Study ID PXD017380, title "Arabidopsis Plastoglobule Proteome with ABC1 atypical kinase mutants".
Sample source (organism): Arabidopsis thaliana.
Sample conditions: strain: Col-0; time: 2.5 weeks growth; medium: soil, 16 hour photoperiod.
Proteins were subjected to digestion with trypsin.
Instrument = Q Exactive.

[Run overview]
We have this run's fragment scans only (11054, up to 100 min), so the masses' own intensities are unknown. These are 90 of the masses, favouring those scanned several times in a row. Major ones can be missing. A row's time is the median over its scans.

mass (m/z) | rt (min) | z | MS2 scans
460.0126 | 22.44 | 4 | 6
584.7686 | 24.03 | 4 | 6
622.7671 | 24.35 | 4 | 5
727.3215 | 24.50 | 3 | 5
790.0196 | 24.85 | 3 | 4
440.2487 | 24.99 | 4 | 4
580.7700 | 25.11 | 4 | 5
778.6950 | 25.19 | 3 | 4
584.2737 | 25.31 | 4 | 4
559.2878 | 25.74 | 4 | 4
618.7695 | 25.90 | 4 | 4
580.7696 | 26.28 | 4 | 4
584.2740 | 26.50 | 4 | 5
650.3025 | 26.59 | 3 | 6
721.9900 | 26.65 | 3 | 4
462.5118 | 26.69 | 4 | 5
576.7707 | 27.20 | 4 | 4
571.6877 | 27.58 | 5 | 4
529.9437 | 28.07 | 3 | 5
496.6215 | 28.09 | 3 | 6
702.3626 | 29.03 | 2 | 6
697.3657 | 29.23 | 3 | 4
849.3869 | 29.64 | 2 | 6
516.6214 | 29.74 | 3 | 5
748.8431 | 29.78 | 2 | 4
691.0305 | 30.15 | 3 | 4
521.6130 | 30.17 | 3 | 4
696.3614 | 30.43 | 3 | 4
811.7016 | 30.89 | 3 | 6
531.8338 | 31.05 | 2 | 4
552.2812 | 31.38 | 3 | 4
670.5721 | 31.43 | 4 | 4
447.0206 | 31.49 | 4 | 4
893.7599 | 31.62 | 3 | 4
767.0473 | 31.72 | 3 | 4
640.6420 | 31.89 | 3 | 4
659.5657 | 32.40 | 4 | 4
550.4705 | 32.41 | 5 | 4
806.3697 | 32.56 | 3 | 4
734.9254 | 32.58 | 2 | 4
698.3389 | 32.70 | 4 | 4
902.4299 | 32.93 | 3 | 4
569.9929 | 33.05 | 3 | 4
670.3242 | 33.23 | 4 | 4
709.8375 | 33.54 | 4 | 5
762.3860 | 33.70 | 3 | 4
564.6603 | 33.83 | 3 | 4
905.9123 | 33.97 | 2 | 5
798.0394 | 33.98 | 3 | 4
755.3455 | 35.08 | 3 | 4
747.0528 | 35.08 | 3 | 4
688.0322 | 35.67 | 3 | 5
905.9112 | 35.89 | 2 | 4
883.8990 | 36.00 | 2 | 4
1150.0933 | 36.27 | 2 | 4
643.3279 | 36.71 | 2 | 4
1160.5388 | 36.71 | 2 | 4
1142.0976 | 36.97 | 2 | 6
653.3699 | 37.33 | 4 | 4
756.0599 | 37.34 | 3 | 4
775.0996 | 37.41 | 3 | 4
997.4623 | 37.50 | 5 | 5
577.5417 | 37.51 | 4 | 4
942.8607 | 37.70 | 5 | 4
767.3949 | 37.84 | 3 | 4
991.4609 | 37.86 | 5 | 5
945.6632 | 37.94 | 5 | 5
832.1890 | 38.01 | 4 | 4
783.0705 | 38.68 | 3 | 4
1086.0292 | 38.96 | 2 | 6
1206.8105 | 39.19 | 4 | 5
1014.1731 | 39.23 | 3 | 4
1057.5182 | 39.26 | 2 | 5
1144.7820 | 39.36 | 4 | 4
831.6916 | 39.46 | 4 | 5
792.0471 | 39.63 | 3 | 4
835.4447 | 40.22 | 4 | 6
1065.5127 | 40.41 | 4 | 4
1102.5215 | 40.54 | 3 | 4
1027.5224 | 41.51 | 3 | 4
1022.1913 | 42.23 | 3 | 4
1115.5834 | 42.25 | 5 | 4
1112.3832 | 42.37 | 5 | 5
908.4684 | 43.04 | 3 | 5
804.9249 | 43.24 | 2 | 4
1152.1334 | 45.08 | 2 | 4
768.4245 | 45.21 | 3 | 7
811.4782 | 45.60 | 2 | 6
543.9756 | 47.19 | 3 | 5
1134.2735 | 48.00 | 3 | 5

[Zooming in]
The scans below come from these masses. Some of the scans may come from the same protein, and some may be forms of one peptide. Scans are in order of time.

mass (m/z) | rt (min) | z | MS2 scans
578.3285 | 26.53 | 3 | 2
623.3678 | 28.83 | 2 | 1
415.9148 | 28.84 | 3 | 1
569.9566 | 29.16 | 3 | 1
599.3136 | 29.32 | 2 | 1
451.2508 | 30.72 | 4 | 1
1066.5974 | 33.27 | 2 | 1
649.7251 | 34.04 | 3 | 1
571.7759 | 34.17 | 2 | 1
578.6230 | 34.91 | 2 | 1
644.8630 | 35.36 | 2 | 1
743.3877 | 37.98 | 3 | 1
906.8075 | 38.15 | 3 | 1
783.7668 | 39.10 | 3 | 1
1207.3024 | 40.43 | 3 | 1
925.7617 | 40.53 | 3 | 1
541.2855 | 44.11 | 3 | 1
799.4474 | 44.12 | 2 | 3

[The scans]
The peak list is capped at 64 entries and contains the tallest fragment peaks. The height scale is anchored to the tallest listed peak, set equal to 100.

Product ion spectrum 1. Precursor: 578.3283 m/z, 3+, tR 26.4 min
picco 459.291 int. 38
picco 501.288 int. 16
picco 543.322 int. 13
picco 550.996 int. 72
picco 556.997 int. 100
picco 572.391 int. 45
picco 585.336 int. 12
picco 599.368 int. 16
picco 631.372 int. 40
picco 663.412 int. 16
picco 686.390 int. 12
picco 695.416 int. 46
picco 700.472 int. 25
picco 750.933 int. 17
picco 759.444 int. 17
Peak labels:
* 459.291 = y_5
* 572.391 = y_6 +L
* 700.472 = y_7 +K
* 631.372 = y_12(2+)
* 695.416 = y_13(2+) +K
* 759.444 = y_14(2+) +Q
* 585.336 = b_5
* 686.390 = b_6 +T
* 599.368 = y_12-CH4SO(2+)
* 663.412 = y_13-CH4SO(2+)
* 750.933 = y_14-NH3(2+)
* 556.997 = p-CH4SO(3+)
Possible peptides:
1. NTQKITEAM[Oxidation]KLVAAAK | 90%

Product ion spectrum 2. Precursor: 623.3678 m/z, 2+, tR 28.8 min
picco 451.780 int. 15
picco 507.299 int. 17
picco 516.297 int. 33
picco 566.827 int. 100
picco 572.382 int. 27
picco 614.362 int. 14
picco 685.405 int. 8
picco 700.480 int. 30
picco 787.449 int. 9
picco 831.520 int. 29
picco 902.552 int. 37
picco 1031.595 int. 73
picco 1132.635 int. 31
Peak labels:
* 572.382 = y_6
* 700.480 = y_7 +K
* 831.520 = y_8 +M
* 902.552 = y_9 +A
* 451.780 = y_9(2+)
* 1031.595 = y_10 +E
* 516.297 = y_10(2+)
* 1132.635 = y_11 +T
* 566.827 = y_11(2+)
* 787.449 = b_7
* 507.299 = y_10-H2O(2+)
* 614.362 = p-H2O(2+)
Possible peptides:
1. ITEAMKLVAAAK | 99%

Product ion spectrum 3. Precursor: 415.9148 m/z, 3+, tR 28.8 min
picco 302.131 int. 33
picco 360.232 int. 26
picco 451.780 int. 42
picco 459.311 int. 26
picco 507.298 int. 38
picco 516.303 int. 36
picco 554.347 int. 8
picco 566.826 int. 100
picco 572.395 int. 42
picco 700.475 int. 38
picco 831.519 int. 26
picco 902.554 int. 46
The same neutral mass as scan 2, in a different charge state and at about the same time. The peaks in common include scan 2's y_7, y_8, y_9, y_9(2+), y_10(2+) and y_11(2+).
Peak labels:
* 700.475 = y_7
* 831.519 = y_8 +M
* 902.554 = y_9 +A
* 451.780 = y_9(2+)
* 516.303 = y_10(2+) +E
* 566.826 = y_11(2+) +T
* 507.298 = y_10-H2O(2+)
Possible peptides:
1. ITEAMKLVAAAK | 90%

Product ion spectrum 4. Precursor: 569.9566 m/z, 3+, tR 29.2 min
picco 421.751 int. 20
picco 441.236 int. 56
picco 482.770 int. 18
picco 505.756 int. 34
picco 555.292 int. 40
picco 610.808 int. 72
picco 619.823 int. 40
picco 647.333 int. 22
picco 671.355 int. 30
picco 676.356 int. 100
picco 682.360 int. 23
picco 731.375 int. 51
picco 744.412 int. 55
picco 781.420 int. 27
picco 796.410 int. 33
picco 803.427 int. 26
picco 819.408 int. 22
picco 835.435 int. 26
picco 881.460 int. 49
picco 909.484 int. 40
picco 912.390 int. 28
Peak labels:
* 744.412 = y_6
* 881.460 = y_7 +H
* 441.236 = y_7(2+)
* 505.756 = y_8(2+) +E
* 555.292 = y_9(2+) +V
* 619.823 = y_10(2+) +E
* 676.356 = y_11(2+) +L
* 610.808 = y_10-H2O(2+)
* 731.375 = y_12-H2O(2+)
Possible peptides:
1. NNQLEVEHC[Carbamidomethyl]LINPK | 90%

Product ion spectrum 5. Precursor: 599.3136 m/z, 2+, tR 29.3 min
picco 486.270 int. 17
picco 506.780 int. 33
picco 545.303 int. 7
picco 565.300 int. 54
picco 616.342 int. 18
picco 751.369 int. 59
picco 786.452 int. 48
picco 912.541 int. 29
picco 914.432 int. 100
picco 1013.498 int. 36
Peak labels:
* 565.300 = y_5
* 751.369 = y_7 +GE
* 914.432 = y_8 +Y
* 1013.498 = y_9 +V
* 486.270 = b_5-H2O
Possible peptides:
1. ALVYGEPTYGK | 90%

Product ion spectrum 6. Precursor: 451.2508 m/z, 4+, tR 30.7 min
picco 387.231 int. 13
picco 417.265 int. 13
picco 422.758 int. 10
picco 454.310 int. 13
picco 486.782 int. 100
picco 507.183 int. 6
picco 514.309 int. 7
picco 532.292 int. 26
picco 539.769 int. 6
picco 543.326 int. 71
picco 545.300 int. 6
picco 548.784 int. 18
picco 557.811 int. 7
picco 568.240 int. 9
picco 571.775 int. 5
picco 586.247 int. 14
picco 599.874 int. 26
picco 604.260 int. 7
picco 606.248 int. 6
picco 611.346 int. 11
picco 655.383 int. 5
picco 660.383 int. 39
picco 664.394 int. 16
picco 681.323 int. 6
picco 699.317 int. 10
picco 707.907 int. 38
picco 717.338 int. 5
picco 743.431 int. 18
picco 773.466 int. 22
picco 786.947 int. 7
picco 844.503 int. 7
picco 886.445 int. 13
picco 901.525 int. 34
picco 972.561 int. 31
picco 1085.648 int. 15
Peak labels:
* 417.265 = y_3 +NKR
* 532.292 = y_4 +D
* 660.383 = y_5 +K
* 773.466 = y_6 +L
* 387.231 = y_6(2+)
* 844.503 = y_7 +A
* 422.758 = y_7(2+)
* 901.525 = y_8 +G
* 972.561 = y_9 +A
* 486.782 = y_9(2+)
* 1085.648 = y_10 +L
* 543.326 = y_10(2+)
* 599.874 = y_11(2+) +I
* 664.394 = y_12(2+) +E
* 707.907 = y_13(2+) +S
* 743.431 = y_14(2+) +A
* 786.947 = y_15(2+) +S
* 604.260 = b_7
* 717.338 = b_8 +I
* 655.383 = y_12-H2O(2+)
* 586.247 = b_7-H2O
* 699.317 = b_8-H2O
Possible peptides:
1. GTASASEILAGALKDNKR | 99%

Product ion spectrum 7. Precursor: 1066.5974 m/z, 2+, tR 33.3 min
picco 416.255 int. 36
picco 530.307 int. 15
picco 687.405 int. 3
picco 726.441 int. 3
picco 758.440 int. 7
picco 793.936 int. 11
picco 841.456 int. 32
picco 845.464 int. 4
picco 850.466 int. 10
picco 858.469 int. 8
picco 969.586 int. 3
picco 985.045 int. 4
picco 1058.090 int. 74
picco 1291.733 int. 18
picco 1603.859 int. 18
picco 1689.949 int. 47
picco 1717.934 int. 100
Peak labels:
* 416.255 = y_4
* 687.405 = y_7 +GTL
* 758.440 = y_8 +A
* 1291.733 = y_12
* 858.469 = y_16(2+)
* 530.307 = b_4
* 726.441 = b_6 +PV
* 841.456 = b_7 +D
* 1603.859 = b_14
* 850.466 = b_15-NH3(2+)
* 1058.090 = p-NH3(2+)
Possible peptides:
1. RPYIPVDKYLEAGTLPTAK | 90%

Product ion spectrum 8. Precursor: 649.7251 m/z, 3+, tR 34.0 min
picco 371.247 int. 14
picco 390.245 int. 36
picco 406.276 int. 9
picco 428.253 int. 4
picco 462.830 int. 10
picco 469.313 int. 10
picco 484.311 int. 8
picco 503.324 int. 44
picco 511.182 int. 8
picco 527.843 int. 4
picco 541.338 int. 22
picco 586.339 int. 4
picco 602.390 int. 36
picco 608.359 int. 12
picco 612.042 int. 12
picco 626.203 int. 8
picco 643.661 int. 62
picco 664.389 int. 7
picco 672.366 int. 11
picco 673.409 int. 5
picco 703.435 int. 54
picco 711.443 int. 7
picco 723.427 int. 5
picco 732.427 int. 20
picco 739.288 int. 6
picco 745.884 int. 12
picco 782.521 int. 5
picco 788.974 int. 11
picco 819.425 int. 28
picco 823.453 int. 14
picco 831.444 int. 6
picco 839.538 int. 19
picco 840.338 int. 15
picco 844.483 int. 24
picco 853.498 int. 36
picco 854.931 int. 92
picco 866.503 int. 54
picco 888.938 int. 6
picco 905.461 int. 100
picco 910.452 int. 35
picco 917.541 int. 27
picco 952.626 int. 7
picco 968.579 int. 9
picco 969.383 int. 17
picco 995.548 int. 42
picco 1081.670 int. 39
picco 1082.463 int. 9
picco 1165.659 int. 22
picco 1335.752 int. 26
Peak labels:
* 503.324 = y_5
* 602.390 = y_6 +V
* 703.435 = y_7 +T
* 866.503 = y_8 +Y
* 995.548 = y_9 +E
* 1165.659 = y_11 +GL
* 1335.752 = y_13 +GL
* 732.427 = y_14(2+) +K
* 788.974 = y_15(2+) +L
* 853.498 = y_16(2+) +E
* 917.541 = y_17(2+) +K
* 484.311 = b_4
* 782.521 = b_7 +KGL
* 839.538 = b_8 +G
* 952.626 = b_9 +L
* 1081.670 = b_10 +E
* 541.338 = b_10(2+)
* 723.427 = y_14-H2O(2+)
* 844.483 = y_16-H2O(2+)
* 664.389 = b_12-H2O(2+)
* 428.253 = int(ELKG)
Possible peptides:
1. IKELKGLGLEYTVISVGK | 99%

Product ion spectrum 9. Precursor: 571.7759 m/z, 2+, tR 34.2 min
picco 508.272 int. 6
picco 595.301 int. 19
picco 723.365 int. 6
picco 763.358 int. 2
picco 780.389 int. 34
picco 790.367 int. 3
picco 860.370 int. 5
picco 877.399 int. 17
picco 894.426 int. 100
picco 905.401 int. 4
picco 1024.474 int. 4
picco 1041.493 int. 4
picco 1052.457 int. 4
Peak labels:
* 508.272 = y_3 +WFR
* 595.301 = y_4 +S
* 723.365 = y_5 +Q
* 780.389 = y_6 +G
* 894.426 = y_7 +N
* 1041.493 = y_8 +F
* 763.358 = y_6-NH3
* 877.399 = y_7-NH3
* 1024.474 = y_8-NH3
Possible peptides:
1. TFNGQSWFR | 99%

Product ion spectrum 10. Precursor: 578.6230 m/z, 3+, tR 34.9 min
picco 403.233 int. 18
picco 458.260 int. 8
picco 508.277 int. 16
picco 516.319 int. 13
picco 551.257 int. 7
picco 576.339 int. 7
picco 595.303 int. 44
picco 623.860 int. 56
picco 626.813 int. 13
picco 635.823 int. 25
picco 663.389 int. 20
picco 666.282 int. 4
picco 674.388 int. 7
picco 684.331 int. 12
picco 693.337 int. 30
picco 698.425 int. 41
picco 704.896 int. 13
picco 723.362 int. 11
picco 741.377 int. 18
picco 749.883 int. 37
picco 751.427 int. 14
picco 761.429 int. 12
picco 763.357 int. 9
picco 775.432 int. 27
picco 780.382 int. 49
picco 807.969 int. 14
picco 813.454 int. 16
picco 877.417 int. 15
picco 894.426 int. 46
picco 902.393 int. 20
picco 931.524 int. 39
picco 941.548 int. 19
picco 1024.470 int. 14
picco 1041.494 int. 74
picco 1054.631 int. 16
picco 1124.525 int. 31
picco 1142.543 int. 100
Peak labels:
* 595.303 = y_4
* 723.362 = y_5 +Q
* 780.382 = y_6 +G
* 894.426 = y_7 +N
* 1041.494 = y_8 +F
* 1142.543 = y_9 +T
* 635.823 = y_10(2+) +K
* 693.337 = y_11(2+) +D
* 749.883 = y_12(2+) +I
* 763.357 = y_6-NH3
* 1024.470 = y_8-NH3
* 1124.525 = y_9-H2O
* 626.813 = y_10-H2O(2+)
* 684.331 = y_11-H2O(2+)
* 458.260 = int(IDKT)
Possible peptides:
1. AYIDKTFNGQSWFR via the M+1 peak | 99%

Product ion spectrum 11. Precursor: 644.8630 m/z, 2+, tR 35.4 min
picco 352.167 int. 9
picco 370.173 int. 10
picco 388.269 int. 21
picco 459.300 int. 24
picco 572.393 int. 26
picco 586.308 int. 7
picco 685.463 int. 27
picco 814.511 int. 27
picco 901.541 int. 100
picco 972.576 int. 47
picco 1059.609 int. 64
Peak labels:
* 459.300 = y_5
* 685.463 = y_7 +IL
* 814.511 = y_8 +E
* 901.541 = y_9 +S
* 972.576 = y_10 +A
* 1059.609 = y_11 +S
* 370.173 = b_5-H2O
Possible peptides:
1. GTASASEILAGALK | 90%

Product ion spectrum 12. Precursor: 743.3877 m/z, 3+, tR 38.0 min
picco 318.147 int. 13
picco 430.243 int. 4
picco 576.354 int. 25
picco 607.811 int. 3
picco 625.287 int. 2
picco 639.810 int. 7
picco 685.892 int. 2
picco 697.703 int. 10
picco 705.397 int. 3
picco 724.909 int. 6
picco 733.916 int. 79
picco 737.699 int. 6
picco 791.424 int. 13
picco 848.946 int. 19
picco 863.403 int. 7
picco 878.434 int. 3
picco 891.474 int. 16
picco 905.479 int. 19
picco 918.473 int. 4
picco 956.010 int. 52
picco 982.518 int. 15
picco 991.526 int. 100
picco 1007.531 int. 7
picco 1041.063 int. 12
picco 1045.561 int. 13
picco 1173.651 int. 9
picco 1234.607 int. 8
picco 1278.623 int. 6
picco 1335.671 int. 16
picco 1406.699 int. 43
Peak labels:
* 576.354 = y_5
* 705.397 = y_6 +E
* 733.916 = y_12(2+)
* 791.424 = y_13(2+) +D
* 848.946 = y_14(2+) +D
* 905.479 = y_15(2+) +L
* 956.010 = y_16(2+) +T
* 991.526 = y_17(2+) +A
* 1041.063 = y_18(2+) +V
* 318.147 = b_3 +M[Oxidation]VA
* 724.909 = y_12-H2O(2+)
* 982.518 = y_17-H2O(2+)
Possible peptides:
1. M[Oxidation]VATLDDPFTRFLEPGKFK | 99%

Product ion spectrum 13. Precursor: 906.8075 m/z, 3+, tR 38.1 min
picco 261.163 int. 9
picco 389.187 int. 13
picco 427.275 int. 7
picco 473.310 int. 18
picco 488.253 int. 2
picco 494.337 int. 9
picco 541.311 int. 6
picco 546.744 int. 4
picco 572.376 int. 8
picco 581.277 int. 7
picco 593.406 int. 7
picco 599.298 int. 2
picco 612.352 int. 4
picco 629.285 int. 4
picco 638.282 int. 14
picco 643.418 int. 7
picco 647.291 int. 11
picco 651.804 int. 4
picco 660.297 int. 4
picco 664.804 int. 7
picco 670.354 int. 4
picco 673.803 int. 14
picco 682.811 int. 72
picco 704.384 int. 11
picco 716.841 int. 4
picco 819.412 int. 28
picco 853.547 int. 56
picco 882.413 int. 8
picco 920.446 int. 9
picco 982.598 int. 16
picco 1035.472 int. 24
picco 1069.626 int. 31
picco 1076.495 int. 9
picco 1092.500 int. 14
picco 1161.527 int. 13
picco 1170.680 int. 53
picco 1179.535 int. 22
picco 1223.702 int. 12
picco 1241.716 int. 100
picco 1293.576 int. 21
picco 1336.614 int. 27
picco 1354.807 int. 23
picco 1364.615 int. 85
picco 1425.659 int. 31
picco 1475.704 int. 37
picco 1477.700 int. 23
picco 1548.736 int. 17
Peak labels:
* 473.310 = y_4
* 572.376 = y_5 +V
* 643.418 = y_6 +A
* 853.547 = y_8 +PL
* 427.275 = y_8(2+)
* 982.598 = y_9 +E
* 1069.626 = y_10 +S
* 1170.680 = y_11 +T
* 1241.716 = y_12 +A
* 1354.807 = y_13 +I
* 541.311 = b_5
* 704.384 = b_6 +Y
* 819.412 = b_7 +D
* 920.446 = b_8 +T
* 1035.472 = b_9 +D
* 1092.500 = b_10 +G
* 1179.535 = b_11 +S
* 1293.576 = b_12 +N
* 647.291 = b_12(2+)
* 1364.615 = b_13 +A
* 682.811 = b_13(2+)
* 1477.700 = b_14 +I
* 1548.736 = b_15 +A
* 1223.702 = y_12-H2O
* 612.352 = y_12-H2O(2+)
* 1161.527 = b_11-H2O
* 638.282 = b_12-H2O(2+)
* 673.803 = b_13-H2O(2+)
* 1336.614 = a_13
* 494.337 = int(PLAVL)
* 593.406 = int(PLAVLV)
Possible peptides:
1. GVRDIYDTDGSNAIATSEPLAVLVNK | 99%

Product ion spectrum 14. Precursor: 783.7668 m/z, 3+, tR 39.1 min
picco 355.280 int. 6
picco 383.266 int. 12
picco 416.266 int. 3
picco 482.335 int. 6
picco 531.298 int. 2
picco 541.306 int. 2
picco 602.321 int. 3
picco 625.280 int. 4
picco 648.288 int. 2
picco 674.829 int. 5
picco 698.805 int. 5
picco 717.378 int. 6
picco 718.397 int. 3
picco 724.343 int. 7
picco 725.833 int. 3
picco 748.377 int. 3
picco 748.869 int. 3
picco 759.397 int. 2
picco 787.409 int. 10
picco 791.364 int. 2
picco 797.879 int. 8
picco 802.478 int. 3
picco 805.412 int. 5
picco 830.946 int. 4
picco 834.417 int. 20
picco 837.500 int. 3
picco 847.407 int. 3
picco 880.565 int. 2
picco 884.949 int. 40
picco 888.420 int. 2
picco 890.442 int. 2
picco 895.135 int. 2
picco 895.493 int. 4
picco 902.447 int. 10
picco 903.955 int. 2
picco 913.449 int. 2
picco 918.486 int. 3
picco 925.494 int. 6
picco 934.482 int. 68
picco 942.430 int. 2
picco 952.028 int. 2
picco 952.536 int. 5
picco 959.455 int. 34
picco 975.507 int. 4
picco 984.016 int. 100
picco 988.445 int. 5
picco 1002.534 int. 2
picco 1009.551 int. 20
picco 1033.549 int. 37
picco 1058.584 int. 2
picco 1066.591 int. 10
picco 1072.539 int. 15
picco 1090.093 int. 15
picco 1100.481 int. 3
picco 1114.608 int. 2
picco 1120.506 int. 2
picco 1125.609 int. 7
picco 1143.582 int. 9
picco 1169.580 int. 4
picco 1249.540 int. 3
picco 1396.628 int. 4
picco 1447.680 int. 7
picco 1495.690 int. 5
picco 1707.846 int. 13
Peak labels:
* 952.536 = y_8
* 1009.551 = y_9 +G
* 1169.580 = y_10 +C[Carbamidomethyl]
* 834.417 = y_15(2+)
* 884.949 = y_16(2+) +T
* 934.482 = y_17(2+) +V
* 984.016 = y_18(2+) +V
* 1033.549 = y_19(2+) +V
* 1090.093 = y_20(2+) +L
* 1125.609 = y_21(2+) +A
* 383.266 = b_4
* 482.335 = b_5 +V
* 975.507 = y_18-NH3(2+)
Possible peptides:
1. VALVVVTGDRGLC[Carbamidomethyl]GGFNNFIIK | 99%
Apparently also in the isolation window: VQLAETYLSQAALGDANADAIGR, 3+, precursor 783.07. Ions: y_4 416.266, y_8 787.409, b_7 805.412, y_10 959.455, y_11 1072.539, y_12 1143.582

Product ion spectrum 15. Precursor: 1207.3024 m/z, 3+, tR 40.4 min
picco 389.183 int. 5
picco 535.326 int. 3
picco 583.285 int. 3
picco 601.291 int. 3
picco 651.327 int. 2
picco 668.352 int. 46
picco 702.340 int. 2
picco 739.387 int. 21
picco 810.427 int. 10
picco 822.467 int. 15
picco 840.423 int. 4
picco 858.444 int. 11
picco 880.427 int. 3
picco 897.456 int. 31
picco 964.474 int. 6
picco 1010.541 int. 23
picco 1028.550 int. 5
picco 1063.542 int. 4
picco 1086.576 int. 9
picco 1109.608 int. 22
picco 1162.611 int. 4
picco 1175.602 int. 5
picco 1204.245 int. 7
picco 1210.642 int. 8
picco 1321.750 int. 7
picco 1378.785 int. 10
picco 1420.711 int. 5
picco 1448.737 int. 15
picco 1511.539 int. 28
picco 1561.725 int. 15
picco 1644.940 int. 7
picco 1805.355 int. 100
Peak labels:
* 668.352 = y_7
* 739.387 = y_8 +A
* 810.427 = y_9 +A
* 897.456 = y_10 +S
* 1010.541 = y_11 +I
* 1109.608 = y_12 +V
* 1321.750 = y_14 +LV
* 1378.785 = y_15 +G
* 822.467 = y_18(2+) +PPA
* 1086.576 = y_24(2+)
* 601.291 = b_7
* 702.340 = b_8 +T
* 858.444 = b_10 +GV
* 1028.550 = b_12 +GL
* 1448.737 = b_16
* 651.327 = y_7-NH3
* 880.427 = y_10-NH3
* 583.285 = b_7-H2O
* 840.423 = b_10-H2O
* 1210.642 = b_14-H2O
* 535.326 = int(PPAGLV)
Possible peptides:
1. SGTQGAVTGVGLSIGYPTASDGPPAGLVVISAAPGGPANR | 90%

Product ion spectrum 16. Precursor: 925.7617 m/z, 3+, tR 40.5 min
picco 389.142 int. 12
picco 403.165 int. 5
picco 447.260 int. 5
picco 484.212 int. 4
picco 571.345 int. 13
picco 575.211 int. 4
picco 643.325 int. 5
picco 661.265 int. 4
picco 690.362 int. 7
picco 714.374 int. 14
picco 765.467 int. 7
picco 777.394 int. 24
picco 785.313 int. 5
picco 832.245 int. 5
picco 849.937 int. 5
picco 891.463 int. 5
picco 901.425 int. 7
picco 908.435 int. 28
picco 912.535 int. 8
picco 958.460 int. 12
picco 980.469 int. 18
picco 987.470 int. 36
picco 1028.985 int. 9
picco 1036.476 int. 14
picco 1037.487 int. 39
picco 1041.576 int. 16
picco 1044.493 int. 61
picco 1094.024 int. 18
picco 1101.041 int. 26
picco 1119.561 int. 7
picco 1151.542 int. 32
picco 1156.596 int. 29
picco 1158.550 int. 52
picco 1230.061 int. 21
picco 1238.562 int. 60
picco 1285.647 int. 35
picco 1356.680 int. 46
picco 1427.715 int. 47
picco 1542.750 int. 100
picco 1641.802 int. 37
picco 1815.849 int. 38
Peak labels:
* 765.467 = y_6
* 912.535 = y_7 +F
* 1041.576 = y_8 +E
* 1156.596 = y_9 +D
* 1285.647 = y_10 +E
* 643.325 = y_10(2+)
* 1356.680 = y_11 +A
* 1427.715 = y_12 +A
* 714.374 = y_12(2+)
* 1542.750 = y_13 +D
* 1641.802 = y_14 +V
* 1815.849 = y_15 +C[Propionamide]
* 908.435 = y_15(2+)
* 987.470 = y_17(2+) +GT
* 1044.493 = y_18(2+) +N
* 1101.041 = y_19(2+) +I
* 1158.550 = y_20(2+) +D
* 1238.562 = y_21(2+) +C[Carbamidomethyl]
* 575.211 = b_5
* 1230.061 = y_21-NH3(2+)
* 785.313 = b_7-NH3
* 403.165 = int(EIC[Carbamidomethyl])
Possible peptides:
1. GEIC[Carbamidomethyl]DINGTC[Propionamide]VDAAEDEFFRLTTK | 90%

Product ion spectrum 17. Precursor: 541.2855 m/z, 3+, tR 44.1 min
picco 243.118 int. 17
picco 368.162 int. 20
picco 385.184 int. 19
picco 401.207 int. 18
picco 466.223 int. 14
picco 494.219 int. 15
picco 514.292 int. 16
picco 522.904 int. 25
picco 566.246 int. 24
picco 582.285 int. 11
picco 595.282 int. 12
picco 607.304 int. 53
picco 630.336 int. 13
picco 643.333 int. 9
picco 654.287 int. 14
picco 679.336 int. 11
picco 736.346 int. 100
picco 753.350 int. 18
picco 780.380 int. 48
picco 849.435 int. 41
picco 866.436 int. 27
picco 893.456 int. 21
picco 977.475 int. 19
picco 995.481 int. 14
Peak labels:
* 995.481 = y_10
* 401.207 = b_4
* 514.292 = b_5 +I
* 780.380 = b_7 +LE[Cation:Al]
* 893.456 = b_8 +I
* 977.475 = y_10-H2O
* 385.184 = int(ANAQ)
Possible peptides:
1. ITGEILEIVAGANAQV, carrying an aluminium ion in place of three protons (+23.958 Da) at an undetermined site | 40%

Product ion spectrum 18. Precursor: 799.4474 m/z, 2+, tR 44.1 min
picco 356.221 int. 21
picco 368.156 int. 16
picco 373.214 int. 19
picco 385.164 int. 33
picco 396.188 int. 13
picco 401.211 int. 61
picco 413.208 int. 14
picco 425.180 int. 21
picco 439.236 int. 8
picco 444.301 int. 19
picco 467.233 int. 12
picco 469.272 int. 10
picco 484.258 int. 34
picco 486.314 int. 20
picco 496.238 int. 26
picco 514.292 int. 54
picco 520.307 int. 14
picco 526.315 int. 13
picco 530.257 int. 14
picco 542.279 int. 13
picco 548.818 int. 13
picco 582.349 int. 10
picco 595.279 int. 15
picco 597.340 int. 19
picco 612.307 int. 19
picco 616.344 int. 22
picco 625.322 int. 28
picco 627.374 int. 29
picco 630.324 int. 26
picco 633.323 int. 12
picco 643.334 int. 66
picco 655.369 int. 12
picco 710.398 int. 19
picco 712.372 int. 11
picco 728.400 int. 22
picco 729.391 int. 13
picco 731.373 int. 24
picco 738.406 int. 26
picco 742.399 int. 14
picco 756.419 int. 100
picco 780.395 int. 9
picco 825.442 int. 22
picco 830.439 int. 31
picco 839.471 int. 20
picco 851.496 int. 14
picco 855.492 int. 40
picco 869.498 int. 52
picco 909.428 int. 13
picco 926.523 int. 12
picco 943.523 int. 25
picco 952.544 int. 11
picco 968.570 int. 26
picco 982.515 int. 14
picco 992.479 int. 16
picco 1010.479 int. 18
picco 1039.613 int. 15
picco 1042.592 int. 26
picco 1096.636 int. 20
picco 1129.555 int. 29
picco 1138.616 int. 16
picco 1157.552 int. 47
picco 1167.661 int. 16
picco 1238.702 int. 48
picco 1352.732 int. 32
Peak labels:
* 630.324 = y_7
* 729.391 = y_8 +V
* 401.211 = b_4
* 514.292 = b_5 +I
* 627.374 = b_6 +L
* 756.419 = b_7 +E
* 869.498 = b_8 +I
* 968.570 = b_9 +V
* 1039.613 = b_10 +A
* 1096.636 = b_11 +G
* 1167.661 = b_12 +A
* 1352.732 = b_14 +NA
* 712.372 = y_8-NH3
* 825.442 = y_9-NH3
* 738.406 = b_7-H2O
* 851.496 = b_8-H2O
* 356.221 = int(EIL)
Possible peptides:
1. ITGEILEIVAGANAQV | 99%
Apparently also in the isolation window: RMPTFFETFPVVLVDGDGIVR, 3+, precursor 799.09. Ions: y_6 616.344, b_5 633.323, y_7 731.373, b_6 780.395, y_8 830.439, b_7 909.428, y_9 943.523, b_8 1010.479, y_10 1042.592, b_9 1157.552

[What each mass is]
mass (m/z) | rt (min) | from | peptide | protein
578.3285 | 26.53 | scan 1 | NTQKITEAM[Oxidation]KLVAAAK | ATPC1
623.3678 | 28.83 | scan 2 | ITEAMKLVAAAK | ATPC1
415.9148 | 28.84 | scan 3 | ITEAMKLVAAAK | ATPC1
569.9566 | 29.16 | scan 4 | NNQLEVEHC[Carbamidomethyl]LINPK | F20D10.340
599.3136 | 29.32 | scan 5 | ALVYGEPTYGK | CTPA2
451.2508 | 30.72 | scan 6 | GTASASEILAGALKDNKR | CTPA2
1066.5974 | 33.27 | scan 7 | RPYIPVDKYLEAGTLPTAK | ATPC1
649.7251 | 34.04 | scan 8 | IKELKGLGLEYTVISVGK | ATPC1
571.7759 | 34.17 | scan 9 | TFNGQSWFR | CTPA2
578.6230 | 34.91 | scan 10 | AYIDKTFNGQSWFR via the M+1 peak | CTPA2
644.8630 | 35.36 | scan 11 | GTASASEILAGALK | CTPA2
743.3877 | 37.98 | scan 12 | M[Oxidation]VATLDDPFTRFLEPGKFK | CTPA2
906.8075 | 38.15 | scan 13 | GVRDIYDTDGSNAIATSEPLAVLVNK | CTPA2
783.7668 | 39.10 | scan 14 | VALVVVTGDRGLC[Carbamidomethyl]GGFNNFIIK | ATPC1
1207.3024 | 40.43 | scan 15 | SGTQGAVTGVGLSIGYPTASDGPPAGLVVISAAPGGPANR | CTPA2
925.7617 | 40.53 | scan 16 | GEIC[Carbamidomethyl]DINGTC[Propionamide]VDAAEDEFFRLTTK | ATPC1
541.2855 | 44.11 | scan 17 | ITGEILEIVAGANAQV and an aluminium ion in place of three protons (+23.958 Da), position not fixed by the fragments (only a guess) | ATPC1, if the peptide is right
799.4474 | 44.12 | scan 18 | ITGEILEIVAGANAQV | ATPC1

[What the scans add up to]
- Scans 1, 2, 3, 7, 8, 14, 16 and 18: 7 peptides of ATP synthase gamma chain 1, chloroplastic (ATPC1, Q01908). These scans cover residues 65-80, 127-148, 154-171, 180-198, 246-269 and 358-373 of its 373 residues. Scan 17 may belong here too.
- Scans 5, 6, 9, 10, 11, 12, 13 and 15: 8 peptides of Carboxyl-terminal-processing peptidase 2, chloroplastic (CTPA2, O23614). These scans cover residues 144-157, 181-199, 203-242 and 388-442 of its 515 residues.